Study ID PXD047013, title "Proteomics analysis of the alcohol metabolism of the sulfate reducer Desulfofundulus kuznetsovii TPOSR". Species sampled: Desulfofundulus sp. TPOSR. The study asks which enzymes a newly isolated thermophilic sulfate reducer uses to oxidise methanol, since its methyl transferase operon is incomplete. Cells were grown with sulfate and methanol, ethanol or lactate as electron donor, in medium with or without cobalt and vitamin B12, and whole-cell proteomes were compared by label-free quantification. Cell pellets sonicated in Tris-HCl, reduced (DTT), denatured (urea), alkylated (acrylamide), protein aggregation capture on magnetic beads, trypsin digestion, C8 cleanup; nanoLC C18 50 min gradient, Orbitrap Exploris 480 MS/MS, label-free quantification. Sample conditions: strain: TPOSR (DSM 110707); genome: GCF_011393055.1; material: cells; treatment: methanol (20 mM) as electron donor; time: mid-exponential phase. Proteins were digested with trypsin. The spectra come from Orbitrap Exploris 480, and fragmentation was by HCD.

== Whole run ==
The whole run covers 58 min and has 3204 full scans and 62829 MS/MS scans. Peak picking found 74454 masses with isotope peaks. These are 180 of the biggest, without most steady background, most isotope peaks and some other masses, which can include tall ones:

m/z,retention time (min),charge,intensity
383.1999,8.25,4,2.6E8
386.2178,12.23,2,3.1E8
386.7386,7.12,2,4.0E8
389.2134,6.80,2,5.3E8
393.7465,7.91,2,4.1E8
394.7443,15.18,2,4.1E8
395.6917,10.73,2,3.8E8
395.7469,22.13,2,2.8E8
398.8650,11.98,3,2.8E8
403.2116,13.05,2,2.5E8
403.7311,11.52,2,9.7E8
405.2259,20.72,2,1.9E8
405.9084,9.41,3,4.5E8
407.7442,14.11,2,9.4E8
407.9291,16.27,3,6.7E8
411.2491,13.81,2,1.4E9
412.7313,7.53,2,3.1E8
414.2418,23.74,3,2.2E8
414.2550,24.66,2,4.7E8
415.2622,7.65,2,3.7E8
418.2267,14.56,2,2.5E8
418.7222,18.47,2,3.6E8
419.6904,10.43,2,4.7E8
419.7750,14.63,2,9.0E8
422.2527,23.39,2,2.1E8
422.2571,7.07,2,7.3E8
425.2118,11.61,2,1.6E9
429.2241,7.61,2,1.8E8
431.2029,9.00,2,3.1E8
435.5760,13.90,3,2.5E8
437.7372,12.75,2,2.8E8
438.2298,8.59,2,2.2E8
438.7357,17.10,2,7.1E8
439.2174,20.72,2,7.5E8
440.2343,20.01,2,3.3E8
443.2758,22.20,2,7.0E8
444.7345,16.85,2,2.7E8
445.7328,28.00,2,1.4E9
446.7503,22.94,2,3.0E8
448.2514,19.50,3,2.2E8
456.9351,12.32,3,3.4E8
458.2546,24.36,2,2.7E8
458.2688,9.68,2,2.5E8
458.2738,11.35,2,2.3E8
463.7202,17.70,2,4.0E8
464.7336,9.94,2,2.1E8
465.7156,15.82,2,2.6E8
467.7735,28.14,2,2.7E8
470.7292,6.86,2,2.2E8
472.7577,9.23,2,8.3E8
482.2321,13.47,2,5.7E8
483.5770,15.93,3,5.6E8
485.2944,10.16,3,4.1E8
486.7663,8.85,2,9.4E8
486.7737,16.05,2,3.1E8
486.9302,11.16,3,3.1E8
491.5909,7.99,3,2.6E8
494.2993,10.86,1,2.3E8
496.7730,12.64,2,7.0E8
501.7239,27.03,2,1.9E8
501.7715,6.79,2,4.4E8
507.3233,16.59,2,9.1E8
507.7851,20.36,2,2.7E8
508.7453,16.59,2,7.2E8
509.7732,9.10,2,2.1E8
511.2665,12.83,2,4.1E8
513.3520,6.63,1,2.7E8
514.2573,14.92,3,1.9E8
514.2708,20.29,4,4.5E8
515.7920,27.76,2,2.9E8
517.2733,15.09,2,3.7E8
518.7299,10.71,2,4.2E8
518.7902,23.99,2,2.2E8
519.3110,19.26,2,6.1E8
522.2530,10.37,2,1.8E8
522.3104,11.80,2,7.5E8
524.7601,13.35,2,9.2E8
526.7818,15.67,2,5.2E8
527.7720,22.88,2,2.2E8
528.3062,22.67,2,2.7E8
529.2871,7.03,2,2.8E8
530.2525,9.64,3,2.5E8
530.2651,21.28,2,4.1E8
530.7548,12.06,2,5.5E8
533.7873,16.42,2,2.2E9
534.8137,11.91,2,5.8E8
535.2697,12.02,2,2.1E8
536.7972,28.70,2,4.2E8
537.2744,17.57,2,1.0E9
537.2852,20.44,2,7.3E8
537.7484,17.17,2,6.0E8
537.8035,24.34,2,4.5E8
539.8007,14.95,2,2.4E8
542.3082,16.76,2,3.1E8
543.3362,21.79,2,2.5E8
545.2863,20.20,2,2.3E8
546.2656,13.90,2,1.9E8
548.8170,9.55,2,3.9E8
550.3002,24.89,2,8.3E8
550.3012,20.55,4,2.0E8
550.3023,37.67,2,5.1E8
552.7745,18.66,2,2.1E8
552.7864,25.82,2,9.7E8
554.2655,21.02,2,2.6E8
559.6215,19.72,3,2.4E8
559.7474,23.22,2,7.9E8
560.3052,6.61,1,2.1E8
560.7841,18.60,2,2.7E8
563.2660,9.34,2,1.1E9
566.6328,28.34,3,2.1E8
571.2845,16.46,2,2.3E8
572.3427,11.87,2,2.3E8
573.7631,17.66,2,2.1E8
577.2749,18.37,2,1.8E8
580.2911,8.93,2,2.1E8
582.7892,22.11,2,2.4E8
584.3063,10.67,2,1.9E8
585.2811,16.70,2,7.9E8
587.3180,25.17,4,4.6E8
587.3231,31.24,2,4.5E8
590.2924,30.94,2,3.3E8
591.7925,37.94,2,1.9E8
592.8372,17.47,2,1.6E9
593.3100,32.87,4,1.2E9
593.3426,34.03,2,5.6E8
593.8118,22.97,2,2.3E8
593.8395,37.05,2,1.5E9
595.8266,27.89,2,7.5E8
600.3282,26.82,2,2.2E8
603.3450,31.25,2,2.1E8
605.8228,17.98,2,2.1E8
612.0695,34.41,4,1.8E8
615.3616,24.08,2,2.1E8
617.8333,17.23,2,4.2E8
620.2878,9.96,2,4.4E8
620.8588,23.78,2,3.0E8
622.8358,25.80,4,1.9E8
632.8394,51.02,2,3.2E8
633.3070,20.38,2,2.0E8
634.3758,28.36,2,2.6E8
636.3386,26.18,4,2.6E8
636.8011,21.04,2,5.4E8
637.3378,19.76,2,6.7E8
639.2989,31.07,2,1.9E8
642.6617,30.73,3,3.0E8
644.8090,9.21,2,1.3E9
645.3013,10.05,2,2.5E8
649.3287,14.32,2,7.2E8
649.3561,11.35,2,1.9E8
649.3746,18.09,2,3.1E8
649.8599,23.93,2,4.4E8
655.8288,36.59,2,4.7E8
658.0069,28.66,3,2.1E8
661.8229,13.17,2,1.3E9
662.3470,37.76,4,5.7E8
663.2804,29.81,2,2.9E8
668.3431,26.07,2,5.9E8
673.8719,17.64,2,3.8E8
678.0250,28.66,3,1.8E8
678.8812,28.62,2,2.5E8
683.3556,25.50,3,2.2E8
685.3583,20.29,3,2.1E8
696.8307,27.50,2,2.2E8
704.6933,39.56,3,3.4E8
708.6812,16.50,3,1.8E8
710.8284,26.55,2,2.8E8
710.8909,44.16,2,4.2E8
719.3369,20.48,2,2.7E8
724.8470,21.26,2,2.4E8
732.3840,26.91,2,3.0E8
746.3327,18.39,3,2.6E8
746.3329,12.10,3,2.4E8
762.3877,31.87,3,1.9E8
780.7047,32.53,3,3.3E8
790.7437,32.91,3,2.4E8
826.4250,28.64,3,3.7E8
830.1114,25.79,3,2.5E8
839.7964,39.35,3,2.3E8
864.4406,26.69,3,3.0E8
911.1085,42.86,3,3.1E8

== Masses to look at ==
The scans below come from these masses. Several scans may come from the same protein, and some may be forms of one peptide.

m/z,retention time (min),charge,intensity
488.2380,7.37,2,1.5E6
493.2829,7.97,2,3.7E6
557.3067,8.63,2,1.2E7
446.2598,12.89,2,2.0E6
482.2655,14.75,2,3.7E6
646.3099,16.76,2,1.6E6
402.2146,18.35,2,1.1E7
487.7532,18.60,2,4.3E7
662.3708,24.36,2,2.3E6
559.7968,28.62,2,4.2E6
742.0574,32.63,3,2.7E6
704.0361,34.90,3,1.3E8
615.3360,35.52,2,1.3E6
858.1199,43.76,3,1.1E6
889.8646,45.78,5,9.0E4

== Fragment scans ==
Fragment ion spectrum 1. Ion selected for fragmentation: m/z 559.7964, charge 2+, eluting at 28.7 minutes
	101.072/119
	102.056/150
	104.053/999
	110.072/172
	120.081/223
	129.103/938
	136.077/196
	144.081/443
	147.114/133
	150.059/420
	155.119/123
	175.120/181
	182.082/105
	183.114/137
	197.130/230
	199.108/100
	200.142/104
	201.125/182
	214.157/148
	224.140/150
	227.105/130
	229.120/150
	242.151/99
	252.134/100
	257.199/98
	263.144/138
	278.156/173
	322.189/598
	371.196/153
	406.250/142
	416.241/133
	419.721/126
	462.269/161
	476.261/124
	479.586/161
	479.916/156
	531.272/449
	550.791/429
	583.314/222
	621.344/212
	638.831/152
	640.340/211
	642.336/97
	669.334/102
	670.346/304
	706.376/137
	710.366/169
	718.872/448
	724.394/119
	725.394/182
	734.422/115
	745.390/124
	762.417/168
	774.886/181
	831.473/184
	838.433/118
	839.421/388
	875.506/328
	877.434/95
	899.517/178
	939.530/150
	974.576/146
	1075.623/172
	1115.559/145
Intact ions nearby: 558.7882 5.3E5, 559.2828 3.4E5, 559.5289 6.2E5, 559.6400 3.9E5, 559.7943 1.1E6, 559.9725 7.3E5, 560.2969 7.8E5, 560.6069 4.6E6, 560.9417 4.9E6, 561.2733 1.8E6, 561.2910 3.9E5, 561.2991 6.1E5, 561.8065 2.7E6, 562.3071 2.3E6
Candidate peptides:
#1 QLEEKLDLM, probability 95%
Source protein: Phenylacetate-coenzyme A ligase (SAMN02745219_02953, A0A1M6KRF4, Desulfofundulus thermosubterraneus)
What each peak is: 101.072 -> a_1; 102.056 -> Imm-E; 104.053 -> Imm-M; 150.059 -> y_1; 214.157 -> a_2; 224.140 -> b_2-18; 242.151 -> b_2; 263.144 -> y_2; 371.196 -> b_3; 419.721 -> b_7-18(2+); 476.261 -> b_8-18(2+); 550.791 -> p-18(2+); 724.394 -> b_6-17; 838.433 -> b_7-18; 839.421 -> b_7-17; 877.434 -> y_7

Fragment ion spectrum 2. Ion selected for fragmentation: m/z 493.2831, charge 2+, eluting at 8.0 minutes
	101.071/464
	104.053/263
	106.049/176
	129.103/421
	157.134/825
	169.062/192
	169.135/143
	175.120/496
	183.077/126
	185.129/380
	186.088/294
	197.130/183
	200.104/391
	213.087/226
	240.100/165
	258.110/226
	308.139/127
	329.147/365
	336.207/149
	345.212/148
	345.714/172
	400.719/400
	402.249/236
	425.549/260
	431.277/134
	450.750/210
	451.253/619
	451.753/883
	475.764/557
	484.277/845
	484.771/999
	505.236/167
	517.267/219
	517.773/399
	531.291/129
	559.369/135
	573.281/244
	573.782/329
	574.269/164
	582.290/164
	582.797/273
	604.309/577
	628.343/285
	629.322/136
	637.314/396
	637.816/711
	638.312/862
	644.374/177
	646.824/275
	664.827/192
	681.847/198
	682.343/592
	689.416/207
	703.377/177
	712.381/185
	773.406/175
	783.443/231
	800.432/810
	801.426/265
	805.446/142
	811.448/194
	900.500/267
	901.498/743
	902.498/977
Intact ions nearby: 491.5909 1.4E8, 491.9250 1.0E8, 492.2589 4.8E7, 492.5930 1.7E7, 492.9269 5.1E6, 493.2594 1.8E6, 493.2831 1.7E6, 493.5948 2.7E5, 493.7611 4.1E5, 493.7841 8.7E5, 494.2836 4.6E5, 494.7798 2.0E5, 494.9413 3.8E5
Candidate peptides:
#1 QGRLEQVR, probability 99%
Source protein: GTP cyclohydrolase 1 type 2 homolog (SAMN02745219_03360, A0A1M6M826, Desulfofundulus thermosubterraneus)
What each peak is: 101.071 -> a_1; 169.062 -> b_2-17; 175.120 -> y_1; 186.088 -> b_2; 402.249 -> y_3; 484.277 -> p-18(2+); 484.771 -> p-17(2+); 531.291 -> y_4; 644.374 -> y_5; 712.381 -> b_6; 811.448 -> b_7

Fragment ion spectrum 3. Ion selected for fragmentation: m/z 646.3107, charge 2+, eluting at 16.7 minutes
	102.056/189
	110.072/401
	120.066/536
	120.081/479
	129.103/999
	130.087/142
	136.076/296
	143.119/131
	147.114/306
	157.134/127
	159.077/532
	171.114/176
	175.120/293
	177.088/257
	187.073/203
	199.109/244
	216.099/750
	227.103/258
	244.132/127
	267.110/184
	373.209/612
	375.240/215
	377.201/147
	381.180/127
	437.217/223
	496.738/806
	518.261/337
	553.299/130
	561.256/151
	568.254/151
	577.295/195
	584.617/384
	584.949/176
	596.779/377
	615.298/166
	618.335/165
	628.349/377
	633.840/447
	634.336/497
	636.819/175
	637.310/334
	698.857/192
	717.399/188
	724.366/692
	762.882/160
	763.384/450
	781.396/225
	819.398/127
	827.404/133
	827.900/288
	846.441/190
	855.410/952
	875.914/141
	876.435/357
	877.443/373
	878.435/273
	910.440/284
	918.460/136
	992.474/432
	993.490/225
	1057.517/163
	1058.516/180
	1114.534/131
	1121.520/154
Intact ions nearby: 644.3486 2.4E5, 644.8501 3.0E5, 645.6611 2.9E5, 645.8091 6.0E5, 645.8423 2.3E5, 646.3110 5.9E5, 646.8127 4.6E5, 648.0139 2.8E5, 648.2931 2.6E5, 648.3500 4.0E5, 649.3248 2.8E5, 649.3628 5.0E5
Candidate peptides:
#1 VAEHMFSDTVR, probability 99%
Source protein: Phenylacetate-coenzyme A ligase (SAMN02745219_02953, A0A1M6KRF4, Desulfofundulus thermosubterraneus)
What each peak is: 102.056 -> Imm-E; 110.072 -> Imm-H; 120.081 -> Imm-F; 143.119 -> a_2; 171.114 -> b_2; 175.120 -> y_1; 375.240 -> y_3; 437.217 -> b_4; 496.738 -> y_8(2+); 561.256 -> y_9(2+); 568.254 -> b_5; 577.295 -> y_5; 596.779 -> y_10(2+); 637.310 -> p-18(2+); 724.366 -> y_6; 855.410 -> y_7; 992.474 -> y_8; 1121.520 -> y_9

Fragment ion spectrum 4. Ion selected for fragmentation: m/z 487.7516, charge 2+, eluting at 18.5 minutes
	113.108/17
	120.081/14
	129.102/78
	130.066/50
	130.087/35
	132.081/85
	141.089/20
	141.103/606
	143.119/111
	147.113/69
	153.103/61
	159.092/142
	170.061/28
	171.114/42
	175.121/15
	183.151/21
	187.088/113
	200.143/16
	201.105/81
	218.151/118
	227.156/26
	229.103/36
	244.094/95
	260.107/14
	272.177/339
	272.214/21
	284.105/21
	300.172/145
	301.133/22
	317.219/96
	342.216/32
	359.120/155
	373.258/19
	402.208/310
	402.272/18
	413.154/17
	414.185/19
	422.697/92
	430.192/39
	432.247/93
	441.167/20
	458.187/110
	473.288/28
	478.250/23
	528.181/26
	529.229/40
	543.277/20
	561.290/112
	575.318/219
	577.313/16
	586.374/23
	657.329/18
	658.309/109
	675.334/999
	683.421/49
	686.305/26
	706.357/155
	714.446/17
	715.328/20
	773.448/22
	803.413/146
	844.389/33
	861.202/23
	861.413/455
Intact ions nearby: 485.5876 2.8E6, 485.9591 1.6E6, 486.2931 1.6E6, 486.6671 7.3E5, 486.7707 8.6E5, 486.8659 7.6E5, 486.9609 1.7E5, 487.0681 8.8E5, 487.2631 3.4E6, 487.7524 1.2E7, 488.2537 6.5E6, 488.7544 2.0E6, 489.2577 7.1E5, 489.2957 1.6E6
Candidate peptides:
#1 LWNEDVAK, probability 99%
Source protein: tRNA 2-thiouridine synthesizing protein E (SAMN02745219_00880, A0A1M6DA88, Desulfofundulus thermosubterraneus)
What each peak is: 129.102 -> y_1-18; 130.087 -> y_1-17; 143.119 -> int(VA-28); 147.113 -> y_1; 159.092 -> Imm-W; 171.114 -> int(VA); 218.151 -> y_2; 244.094 -> int(NE); 272.177 -> a_2; 300.172 -> b_2; 301.133 -> int(WN); 317.219 -> y_3; 359.120 -> int(NED); 422.697 -> y_7-17(2+); 432.247 -> y_4; 458.187 -> int(NEDV); 543.277 -> y_5-18; 561.290 -> y_5; 657.329 -> y_6-18; 658.309 -> y_6-17; 675.334 -> y_6; 844.389 -> y_7-17; 861.413 -> y_7

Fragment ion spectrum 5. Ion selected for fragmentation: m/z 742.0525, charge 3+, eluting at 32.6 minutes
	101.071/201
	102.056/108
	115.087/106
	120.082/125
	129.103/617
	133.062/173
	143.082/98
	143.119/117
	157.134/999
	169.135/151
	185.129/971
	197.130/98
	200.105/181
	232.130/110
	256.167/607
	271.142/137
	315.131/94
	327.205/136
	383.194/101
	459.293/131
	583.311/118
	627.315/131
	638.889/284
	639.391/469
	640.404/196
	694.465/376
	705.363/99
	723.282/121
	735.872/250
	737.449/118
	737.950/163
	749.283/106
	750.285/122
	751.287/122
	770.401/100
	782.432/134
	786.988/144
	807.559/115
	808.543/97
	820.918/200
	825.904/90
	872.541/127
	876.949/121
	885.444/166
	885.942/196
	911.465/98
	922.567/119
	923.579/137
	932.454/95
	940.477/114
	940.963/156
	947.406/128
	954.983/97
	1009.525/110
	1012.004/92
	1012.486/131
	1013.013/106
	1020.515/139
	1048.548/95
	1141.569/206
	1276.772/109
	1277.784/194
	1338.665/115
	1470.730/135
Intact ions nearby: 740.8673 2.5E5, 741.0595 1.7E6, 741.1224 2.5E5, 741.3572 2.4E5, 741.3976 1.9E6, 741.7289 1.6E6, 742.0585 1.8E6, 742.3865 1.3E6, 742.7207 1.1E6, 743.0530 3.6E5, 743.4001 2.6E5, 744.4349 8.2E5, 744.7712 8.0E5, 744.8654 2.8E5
Candidate peptides:
#1 ALAAQEGISELTEEHWKVVN, probability 99%
Source protein: tRNA 2-thiouridine synthesizing protein E (SAMN02745219_00880, A0A1M6DA88, Desulfofundulus thermosubterraneus)
What each peak is: 101.071 -> Imm-Q; 102.056 -> Imm-E; 115.087 -> int(AA-28); 133.062 -> y_1; 143.082 -> int(AA); 157.134 -> a_2; 185.129 -> b_2; 200.105 -> int(AQ); 232.130 -> y_2; 256.167 -> b_3; 271.142 -> int(AAQ); 315.131 -> int(QEG); 327.205 -> b_4; 459.293 -> y_4; 735.872 -> y_12(2+); 782.432 -> y_6; 820.918 -> y_14(2+); 885.444 -> y_15(2+); 885.942 -> y_15(2+) 13C; 911.465 -> y_7; 940.477 -> y_16-18(2+); 940.963 -> y_16-17(2+); 1012.004 -> y_18-17(2+); 1020.515 -> y_18(2+); 1141.569 -> y_9; 1470.730 -> y_12

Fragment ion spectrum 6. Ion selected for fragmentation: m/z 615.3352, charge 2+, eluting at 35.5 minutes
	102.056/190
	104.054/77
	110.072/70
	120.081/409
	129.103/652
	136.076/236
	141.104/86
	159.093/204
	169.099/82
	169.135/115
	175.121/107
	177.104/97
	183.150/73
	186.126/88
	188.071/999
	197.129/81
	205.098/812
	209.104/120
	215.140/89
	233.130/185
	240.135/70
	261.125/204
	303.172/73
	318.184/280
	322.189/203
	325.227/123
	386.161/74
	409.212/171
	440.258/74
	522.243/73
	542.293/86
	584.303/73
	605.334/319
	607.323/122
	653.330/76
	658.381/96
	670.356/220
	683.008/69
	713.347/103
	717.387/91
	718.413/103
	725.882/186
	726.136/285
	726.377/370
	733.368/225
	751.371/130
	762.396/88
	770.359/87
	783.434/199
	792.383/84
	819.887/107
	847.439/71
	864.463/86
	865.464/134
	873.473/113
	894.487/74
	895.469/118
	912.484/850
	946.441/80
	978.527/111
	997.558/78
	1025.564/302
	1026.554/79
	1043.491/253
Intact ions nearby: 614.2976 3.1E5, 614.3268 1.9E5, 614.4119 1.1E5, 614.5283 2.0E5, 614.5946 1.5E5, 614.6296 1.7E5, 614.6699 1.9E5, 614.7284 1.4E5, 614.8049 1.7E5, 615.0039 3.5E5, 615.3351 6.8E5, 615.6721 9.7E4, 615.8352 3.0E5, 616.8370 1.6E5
Candidate peptides:
#1 KANLDQLEIW, probability 99%
Source protein: a variant or close relative of Phenylacetate-coenzyme A ligase (SAMN02745219_02953, A0A1M6KRF4, Desulfofundulus thermosubterraneus)
What each peak is: 102.056 -> Imm-E; 159.093 -> Imm-W; 205.098 -> y_1; 318.184 -> y_2; 542.293 -> b_5; 653.330 -> b_6-17; 670.356 -> b_6; 783.434 -> b_7; 895.469 -> b_8-17; 912.484 -> b_8; 1025.564 -> b_9

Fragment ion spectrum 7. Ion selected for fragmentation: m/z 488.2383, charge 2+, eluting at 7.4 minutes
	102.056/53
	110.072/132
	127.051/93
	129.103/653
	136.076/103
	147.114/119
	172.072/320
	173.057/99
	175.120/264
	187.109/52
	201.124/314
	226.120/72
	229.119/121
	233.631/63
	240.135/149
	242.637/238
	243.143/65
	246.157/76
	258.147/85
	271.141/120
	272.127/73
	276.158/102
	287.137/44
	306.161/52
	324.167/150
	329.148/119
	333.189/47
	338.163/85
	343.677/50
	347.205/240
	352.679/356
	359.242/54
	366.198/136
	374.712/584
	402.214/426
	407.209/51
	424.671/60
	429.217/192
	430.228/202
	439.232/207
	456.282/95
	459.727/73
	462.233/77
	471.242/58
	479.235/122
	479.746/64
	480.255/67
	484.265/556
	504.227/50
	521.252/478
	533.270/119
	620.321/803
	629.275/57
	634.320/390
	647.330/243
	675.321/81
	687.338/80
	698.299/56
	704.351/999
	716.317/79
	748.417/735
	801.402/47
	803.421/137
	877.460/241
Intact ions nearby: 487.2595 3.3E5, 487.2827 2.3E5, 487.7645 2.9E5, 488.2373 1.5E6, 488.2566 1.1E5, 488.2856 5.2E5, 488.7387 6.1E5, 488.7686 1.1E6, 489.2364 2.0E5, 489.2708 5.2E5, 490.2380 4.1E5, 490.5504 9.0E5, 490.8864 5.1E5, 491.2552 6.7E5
Candidate peptides:
#1 GDVGYHTAR, probability 99%
Source protein: GTP cyclohydrolase 1 type 2 homolog (SAMN02745219_03360, A0A1M6M826, Desulfofundulus thermosubterraneus)
What each peak is: 110.072 -> Imm-H; 136.076 -> Imm-Y; 173.057 -> b_2; 175.120 -> y_1; 233.631 -> y_4-18(2+); 242.637 -> y_4(2+); 246.157 -> y_2; 272.127 -> b_3; 324.167 -> y_5(2+); 329.148 -> b_4; 343.677 -> y_6-18(2+); 347.205 -> y_3; 352.679 -> y_6(2+); 402.214 -> y_7(2+); 459.727 -> y_8(2+); 479.235 -> p-18(2+); 484.265 -> y_4; 629.275 -> b_6; 647.330 -> y_5; 704.351 -> y_6; 803.421 -> y_7

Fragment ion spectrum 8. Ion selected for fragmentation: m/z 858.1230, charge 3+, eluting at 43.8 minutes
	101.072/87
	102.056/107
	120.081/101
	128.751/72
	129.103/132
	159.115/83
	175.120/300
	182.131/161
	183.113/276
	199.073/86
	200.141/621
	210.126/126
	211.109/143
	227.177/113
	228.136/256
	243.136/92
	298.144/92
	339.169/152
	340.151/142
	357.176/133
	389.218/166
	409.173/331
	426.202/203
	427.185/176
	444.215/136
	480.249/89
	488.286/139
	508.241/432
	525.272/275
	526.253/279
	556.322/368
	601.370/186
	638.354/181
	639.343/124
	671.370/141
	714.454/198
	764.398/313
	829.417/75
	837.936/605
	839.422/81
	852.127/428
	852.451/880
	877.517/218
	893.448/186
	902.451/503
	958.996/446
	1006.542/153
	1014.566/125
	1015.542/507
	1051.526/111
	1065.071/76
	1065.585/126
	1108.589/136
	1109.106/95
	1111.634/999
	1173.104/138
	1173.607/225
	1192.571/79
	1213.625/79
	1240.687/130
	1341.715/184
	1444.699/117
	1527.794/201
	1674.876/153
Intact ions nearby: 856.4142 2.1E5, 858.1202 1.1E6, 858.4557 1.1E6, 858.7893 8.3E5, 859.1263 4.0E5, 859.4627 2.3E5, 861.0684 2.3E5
Candidate peptides:
#1 QVESVLLEFGETEPHYLLVVDR, probability 99%
Source protein: Phenylacetate-coenzyme A ligase (SAMN02745219_02953, A0A1M6KRF4, Desulfofundulus thermosubterraneus)
What each peak is: 101.072 -> a_1; 102.056 -> Imm-E; 120.081 -> Imm-F; 175.120 -> y_1; 200.141 -> a_2; 210.126 -> b_2-18; 211.109 -> b_2-17; 227.177 -> int(LL); 228.136 -> b_2; 243.136 -> int(LE); 339.169 -> b_3-18; 340.151 -> b_3-17; 357.176 -> b_3; 389.218 -> y_3; 426.202 -> b_4-18; 427.185 -> b_4-17; 444.215 -> b_4; 488.286 -> y_4; 525.272 -> b_5-18; 526.253 -> b_5-17; 556.322 -> y_9(2+); 601.370 -> y_5; 638.354 -> b_6-18; 639.343 -> b_6-17; 671.370 -> y_11(2+); 714.454 -> y_6; 764.398 -> y_13(2+); 829.417 -> y_14-17(2+); 837.936 -> y_14(2+); 839.422 -> b_15-18(2+); 852.127 -> p-18(3+); 852.451 -> p-17(3+); 877.517 -> y_7; 893.448 -> y_15-18(2+); 902.451 -> y_15(2+); 958.996 -> y_16(2+); 1006.542 -> y_17-18(2+); 1014.566 -> y_8; 1015.542 -> y_17(2+); 1065.071 -> y_18(2+); 1108.589 -> y_19(2+); 1111.634 -> y_9; 1173.104 -> y_20(2+); 1173.607 -> y_20(2+) 13C; 1213.625 -> b_11-18; 1240.687 -> y_10; 1341.715 -> y_11; 1444.699 -> b_13-17; 1527.794 -> y_13; 1674.876 -> y_14

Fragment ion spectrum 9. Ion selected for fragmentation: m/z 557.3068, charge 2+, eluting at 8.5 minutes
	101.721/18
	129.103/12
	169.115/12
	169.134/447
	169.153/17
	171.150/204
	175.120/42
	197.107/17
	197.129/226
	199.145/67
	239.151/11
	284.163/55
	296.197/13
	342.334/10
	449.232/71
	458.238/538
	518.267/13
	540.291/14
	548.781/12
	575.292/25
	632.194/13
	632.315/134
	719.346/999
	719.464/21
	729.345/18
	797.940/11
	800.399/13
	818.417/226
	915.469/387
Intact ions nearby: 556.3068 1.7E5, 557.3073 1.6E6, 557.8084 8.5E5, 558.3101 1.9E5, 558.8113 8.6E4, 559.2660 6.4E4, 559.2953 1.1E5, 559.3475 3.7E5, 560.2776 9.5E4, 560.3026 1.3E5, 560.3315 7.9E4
Candidate peptides:
#1 VVPVSGGNTQR, probability 99%
Source protein: Phenylacetate-coenzyme A ligase (SAMN02745219_02953, A0A1M6KRF4, Desulfofundulus thermosubterraneus)
What each peak is: 169.134 -> int(VP-28); 171.150 -> a_2; 175.120 -> y_1; 197.129 -> int(VP); 199.145 -> b_2; 284.163 -> int(PVS); 296.197 -> b_3; 449.232 -> y_9-18(2+); 458.238 -> y_9(2+); 518.267 -> y_4; 575.292 -> y_5; 632.315 -> y_6; 719.346 -> y_7; 800.399 -> y_8-18; 818.417 -> y_8; 915.469 -> y_9

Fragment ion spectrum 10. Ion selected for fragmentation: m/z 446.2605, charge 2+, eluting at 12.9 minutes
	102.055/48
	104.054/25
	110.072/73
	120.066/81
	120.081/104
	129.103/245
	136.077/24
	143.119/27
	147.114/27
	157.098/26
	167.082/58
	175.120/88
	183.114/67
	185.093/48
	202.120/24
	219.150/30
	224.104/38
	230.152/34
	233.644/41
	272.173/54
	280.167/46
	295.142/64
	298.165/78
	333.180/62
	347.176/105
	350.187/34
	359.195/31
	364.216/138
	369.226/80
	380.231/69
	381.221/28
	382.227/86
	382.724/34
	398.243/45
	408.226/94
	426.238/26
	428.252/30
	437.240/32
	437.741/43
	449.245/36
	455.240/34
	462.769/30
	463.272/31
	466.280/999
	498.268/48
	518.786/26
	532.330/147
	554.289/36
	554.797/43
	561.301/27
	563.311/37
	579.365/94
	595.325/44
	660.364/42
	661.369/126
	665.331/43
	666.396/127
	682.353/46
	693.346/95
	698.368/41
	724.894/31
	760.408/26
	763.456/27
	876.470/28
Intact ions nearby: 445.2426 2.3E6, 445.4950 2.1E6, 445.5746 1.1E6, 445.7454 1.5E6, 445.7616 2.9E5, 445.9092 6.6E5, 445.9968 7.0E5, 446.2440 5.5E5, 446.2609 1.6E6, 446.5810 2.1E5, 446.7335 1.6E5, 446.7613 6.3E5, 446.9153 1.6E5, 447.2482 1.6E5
Candidate peptides:
#1 AGPSLPPPR, probability 99%
Source protein: Protein-glutamate methylesterase/protein-glutamine glutaminase (cheB, A0A1M6K171, Desulfofundulus thermosubterraneus)
What each peak is: 157.098 -> int(PS-28); 167.082 -> int(PS-18); 175.120 -> y_1; 185.093 -> int(PS); 233.644 -> y_4(2+); 272.173 -> y_2; 295.142 -> b_4-18; 369.226 -> y_3; 382.227 -> y_7(2+); 398.243 -> a_5; 408.226 -> b_5-18; 426.238 -> b_5; 437.741 -> p-17(2+); 466.280 -> y_4; 579.365 -> y_5; 666.396 -> y_6; 763.456 -> y_7

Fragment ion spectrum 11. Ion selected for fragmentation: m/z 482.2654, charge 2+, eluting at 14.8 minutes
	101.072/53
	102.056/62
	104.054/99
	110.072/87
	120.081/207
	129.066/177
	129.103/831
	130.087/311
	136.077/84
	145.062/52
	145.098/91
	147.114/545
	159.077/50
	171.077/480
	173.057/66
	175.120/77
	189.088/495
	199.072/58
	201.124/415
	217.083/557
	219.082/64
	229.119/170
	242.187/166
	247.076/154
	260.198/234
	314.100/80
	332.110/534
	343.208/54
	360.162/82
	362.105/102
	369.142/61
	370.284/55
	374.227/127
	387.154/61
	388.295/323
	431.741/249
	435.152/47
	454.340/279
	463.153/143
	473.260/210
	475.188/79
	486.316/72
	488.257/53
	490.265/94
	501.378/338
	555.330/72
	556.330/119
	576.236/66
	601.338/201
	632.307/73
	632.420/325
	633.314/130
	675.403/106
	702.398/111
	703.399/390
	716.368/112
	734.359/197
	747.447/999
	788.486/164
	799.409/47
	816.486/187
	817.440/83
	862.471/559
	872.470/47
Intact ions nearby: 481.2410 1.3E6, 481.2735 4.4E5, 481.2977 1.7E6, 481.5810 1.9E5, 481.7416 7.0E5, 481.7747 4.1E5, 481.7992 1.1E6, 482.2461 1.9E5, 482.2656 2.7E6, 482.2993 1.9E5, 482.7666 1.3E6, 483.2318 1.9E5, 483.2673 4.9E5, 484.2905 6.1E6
Candidate peptides:
#1 TDDMIKIK, probability 99%
Source protein: Phenylacetate-coenzyme A ligase (SAMN02745219_00225, A0A1M6APC6, Desulfofundulus thermosubterraneus)
What each peak is: 104.054 -> Imm-M; 129.103 -> y_1-18; 130.087 -> y_1-17; 147.114 -> y_1; 189.088 -> a_2; 199.072 -> b_2-18; 217.083 -> b_2; 219.082 -> int(DM-28); 242.187 -> y_2-18; 247.076 -> int(DM); 260.198 -> y_2; 314.100 -> b_3-18; 332.110 -> b_3; 360.162 -> int(DMI); 362.105 -> int(DDM); 370.284 -> y_3-18; 374.227 -> y_6(2+); 388.295 -> y_3; 431.741 -> y_7(2+); 463.153 -> b_4; 473.260 -> p-18(2+); 475.188 -> int(DDMI); 486.316 -> int(MIKI); 488.257 -> int(DMIK); 501.378 -> y_4; 576.236 -> b_5; 632.420 -> y_5; 747.447 -> y_6; 799.409 -> b_7-18; 862.471 -> y_7

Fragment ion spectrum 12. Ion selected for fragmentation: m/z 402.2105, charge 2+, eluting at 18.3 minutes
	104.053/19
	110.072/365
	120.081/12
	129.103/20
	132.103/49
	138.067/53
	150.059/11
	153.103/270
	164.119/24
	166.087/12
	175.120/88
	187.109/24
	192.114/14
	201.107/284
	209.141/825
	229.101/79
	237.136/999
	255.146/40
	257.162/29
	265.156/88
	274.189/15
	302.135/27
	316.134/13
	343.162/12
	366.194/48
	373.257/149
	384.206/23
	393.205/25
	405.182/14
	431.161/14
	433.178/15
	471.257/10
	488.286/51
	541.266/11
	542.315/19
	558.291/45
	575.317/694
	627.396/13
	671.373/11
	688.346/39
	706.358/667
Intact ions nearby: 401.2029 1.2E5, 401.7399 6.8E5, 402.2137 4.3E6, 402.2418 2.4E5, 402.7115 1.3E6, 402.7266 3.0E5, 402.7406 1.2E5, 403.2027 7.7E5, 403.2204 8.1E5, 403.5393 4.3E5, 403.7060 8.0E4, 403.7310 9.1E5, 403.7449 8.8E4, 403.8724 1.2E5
Candidate peptides:
#1 PMSDVVR, probability 99%
Source protein: Phenylacetate-coenzyme A ligase (SAMN02745219_02953, A0A1M6KRF4, Desulfofundulus thermosubterraneus)
What each peak is: 104.053 -> Imm-M; 175.120 -> y_1; 201.107 -> a_2; 229.101 -> b_2; 257.162 -> y_2-17; 274.189 -> y_2; 302.135 -> int(SDV); 316.134 -> b_3; 373.257 -> y_3; 393.205 -> p-18(2+); 431.161 -> b_4; 433.178 -> int(MSDV); 471.257 -> y_4-17; 488.286 -> y_4; 558.291 -> y_5-17; 575.317 -> y_5; 688.346 -> y_6-18; 706.358 -> y_6

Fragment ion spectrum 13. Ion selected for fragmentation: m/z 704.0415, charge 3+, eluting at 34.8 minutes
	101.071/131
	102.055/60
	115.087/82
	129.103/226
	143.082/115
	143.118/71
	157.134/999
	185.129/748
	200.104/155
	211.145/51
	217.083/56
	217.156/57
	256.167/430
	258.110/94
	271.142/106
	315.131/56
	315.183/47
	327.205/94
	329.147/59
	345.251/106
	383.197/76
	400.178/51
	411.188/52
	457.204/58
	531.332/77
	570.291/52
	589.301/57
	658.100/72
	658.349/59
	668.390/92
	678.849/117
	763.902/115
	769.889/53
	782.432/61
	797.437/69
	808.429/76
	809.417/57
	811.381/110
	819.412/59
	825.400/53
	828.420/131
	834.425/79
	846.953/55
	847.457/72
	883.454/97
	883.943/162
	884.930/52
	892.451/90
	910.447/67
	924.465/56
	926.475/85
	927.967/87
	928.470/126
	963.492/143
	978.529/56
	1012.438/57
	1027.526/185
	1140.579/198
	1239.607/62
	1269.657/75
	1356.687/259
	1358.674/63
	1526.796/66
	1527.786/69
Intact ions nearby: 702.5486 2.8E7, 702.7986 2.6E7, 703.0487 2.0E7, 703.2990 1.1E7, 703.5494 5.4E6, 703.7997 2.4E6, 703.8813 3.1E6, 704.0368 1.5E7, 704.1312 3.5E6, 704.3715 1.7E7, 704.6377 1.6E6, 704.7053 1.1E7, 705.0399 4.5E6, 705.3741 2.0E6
Compared with scan 5, this peptide measures about 114.03 Da lighter. Shared peaks include that scan's b_2, b_3 and b_4. Moved by the same mass: scan 5's y_4 to 345.251 (y_3 here), y_6 to 668.390 (y_5 here), y_7 to 797.437 (y_6 here), y_9 to 1027.526 (y_8 here), y_12 to 1356.687 (y_11 here).
Candidate peptides:
#1 ALAAQEGISELTEEHWKVV, probability 90%
Source protein: tRNA 2-thiouridine synthesizing protein E (SAMN02745219_00880, A0A1M6DA88, Desulfofundulus thermosubterraneus)
What each peak is: 101.071 -> Imm-Q; 102.055 -> Imm-E; 115.087 -> int(AA-28); 143.082 -> int(AA); 157.134 -> a_2; 185.129 -> b_2; 200.104 -> int(AQ); 217.083 -> int(SE); 217.156 -> y_2; 256.167 -> b_3; 258.110 -> int(QE); 271.142 -> int(AAQ); 315.131 -> int(QEG); 315.183 -> int(WK); 327.205 -> b_4; 329.147 -> int(AQE); 345.251 -> y_3; 531.332 -> y_4; 668.390 -> y_5; 678.849 -> y_11(2+); 763.902 -> y_13(2+); 797.437 -> y_6; 819.412 -> y_14-18(2+); 828.420 -> y_14(2+); 883.454 -> y_15-18(2+); 883.943 -> y_15-17(2+); 892.451 -> y_15(2+); 926.475 -> y_7; 927.967 -> y_16(2+); 928.470 -> y_16(2+) 13C; 963.492 -> y_17(2+); 1027.526 -> y_8; 1269.657 -> y_10; 1356.687 -> y_11; 1526.796 -> y_13; 1527.786 -> y_13 13C

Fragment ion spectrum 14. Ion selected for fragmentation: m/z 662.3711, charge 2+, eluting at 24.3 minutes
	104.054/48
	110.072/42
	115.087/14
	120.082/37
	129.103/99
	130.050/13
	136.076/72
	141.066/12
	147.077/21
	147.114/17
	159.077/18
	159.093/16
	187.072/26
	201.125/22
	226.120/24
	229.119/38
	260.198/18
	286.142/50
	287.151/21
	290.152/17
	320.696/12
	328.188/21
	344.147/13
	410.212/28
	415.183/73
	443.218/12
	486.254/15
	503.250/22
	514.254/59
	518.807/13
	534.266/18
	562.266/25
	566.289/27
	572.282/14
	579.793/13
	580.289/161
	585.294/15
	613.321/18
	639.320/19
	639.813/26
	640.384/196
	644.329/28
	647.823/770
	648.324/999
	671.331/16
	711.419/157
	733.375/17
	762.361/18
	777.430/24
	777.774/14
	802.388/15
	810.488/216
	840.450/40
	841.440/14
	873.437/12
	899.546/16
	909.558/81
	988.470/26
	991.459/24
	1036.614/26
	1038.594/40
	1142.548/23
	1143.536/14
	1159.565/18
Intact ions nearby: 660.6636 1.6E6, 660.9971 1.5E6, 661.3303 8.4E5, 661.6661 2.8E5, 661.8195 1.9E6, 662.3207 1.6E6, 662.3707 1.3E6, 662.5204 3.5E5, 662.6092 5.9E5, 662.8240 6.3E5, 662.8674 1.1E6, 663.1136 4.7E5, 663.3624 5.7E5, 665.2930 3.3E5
Candidate peptides:
#1 ADVEVVAPGTLPR, probability 99%
Source protein: Phenylacetate-coenzyme A ligase (SAMN02745219_00225, A0A1M6APC6, Desulfofundulus thermosubterraneus)
What each peak is: 159.077 -> a_2; 187.072 -> b_2; 226.120 -> int(APG); 286.142 -> b_3; 320.696 -> y_6(2+); 328.188 -> int(VEV); 344.147 -> int(DVE); 415.183 -> b_4; 443.218 -> int(DVEV); 514.254 -> b_5; 613.321 -> b_6; 640.384 -> y_6; 711.419 -> y_7; 810.488 -> y_8; 909.558 -> y_9; 1038.594 -> y_10

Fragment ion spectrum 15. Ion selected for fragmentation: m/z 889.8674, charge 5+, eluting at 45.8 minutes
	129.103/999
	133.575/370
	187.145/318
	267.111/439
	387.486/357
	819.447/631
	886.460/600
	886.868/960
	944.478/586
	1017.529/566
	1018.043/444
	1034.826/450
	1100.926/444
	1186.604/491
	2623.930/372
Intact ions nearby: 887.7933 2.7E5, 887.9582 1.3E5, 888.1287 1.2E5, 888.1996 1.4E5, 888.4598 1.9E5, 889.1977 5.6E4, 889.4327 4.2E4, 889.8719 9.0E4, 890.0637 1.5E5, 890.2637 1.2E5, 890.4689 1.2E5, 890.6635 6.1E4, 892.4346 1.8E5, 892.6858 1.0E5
Candidate peptides: no peptide assigned

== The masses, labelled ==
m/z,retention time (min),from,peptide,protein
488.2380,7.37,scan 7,GDVGYHTAR,GTP cyclohydrolase 1 type 2 homolog (A0A1M6M826)
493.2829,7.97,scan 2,QGRLEQVR,GTP cyclohydrolase 1 type 2 homolog (A0A1M6M826)
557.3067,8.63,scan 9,VVPVSGGNTQR,Phenylacetate-coenzyme A ligase (A0A1M6KRF4)
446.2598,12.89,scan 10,AGPSLPPPR,cheB
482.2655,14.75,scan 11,TDDMIKIK,Phenylacetate-coenzyme A ligase (A0A1M6APC6)
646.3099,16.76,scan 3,VAEHMFSDTVR,Phenylacetate-coenzyme A ligase (A0A1M6KRF4)
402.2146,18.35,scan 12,PMSDVVR,Phenylacetate-coenzyme A ligase (A0A1M6KRF4)
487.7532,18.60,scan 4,LWNEDVAK,tRNA 2-thiouridine synthesizing protein E (A0A1M6DA88)
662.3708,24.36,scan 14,ADVEVVAPGTLPR,Phenylacetate-coenzyme A ligase (A0A1M6APC6)
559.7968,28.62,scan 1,QLEEKLDLM,Phenylacetate-coenzyme A ligase (A0A1M6KRF4)
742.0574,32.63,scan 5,ALAAQEGISELTEEHWKVVN,tRNA 2-thiouridine synthesizing protein E (A0A1M6DA88)
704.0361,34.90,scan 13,ALAAQEGISELTEEHWKVV,tRNA 2-thiouridine synthesizing protein E (A0A1M6DA88)
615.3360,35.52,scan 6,KANLDQLEIW,a variant or close relative of Phenylacetate-coenzyme A ligase (A0A1M6KRF4)
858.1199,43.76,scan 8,QVESVLLEFGETEPHYLLVVDR,Phenylacetate-coenzyme A ligase (A0A1M6KRF4)
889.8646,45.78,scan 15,not assigned,-

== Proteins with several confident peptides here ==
- Scans 1, 3, 6, 8, 9 and 12: 6 peptides of Phenylacetate-coenzyme A ligase (SAMN02745219_02953, A0A1M6KRF4, Desulfofundulus thermosubterraneus) or of its close relatives.
- Scans 2 and 7: 2 peptides of GTP cyclohydrolase 1 type 2 homolog (SAMN02745219_03360, A0A1M6M826, Desulfofundulus thermosubterraneus). These scans cover residues 190-197 and 309-317 of its 372 residues.
- Scans 4, 5 and 13: 3 peptides of tRNA 2-thiouridine synthesizing protein E (SAMN02745219_00880, A0A1M6DA88, Desulfofundulus thermosubterraneus). These scans cover residues 24-51 of its 105 residues.
- Scans 11 and 14: 2 peptides of Phenylacetate-coenzyme A ligase (SAMN02745219_00225, A0A1M6APC6, Desulfofundulus thermosubterraneus). These scans cover residues 328-335 and 402-414 of its 428 residues.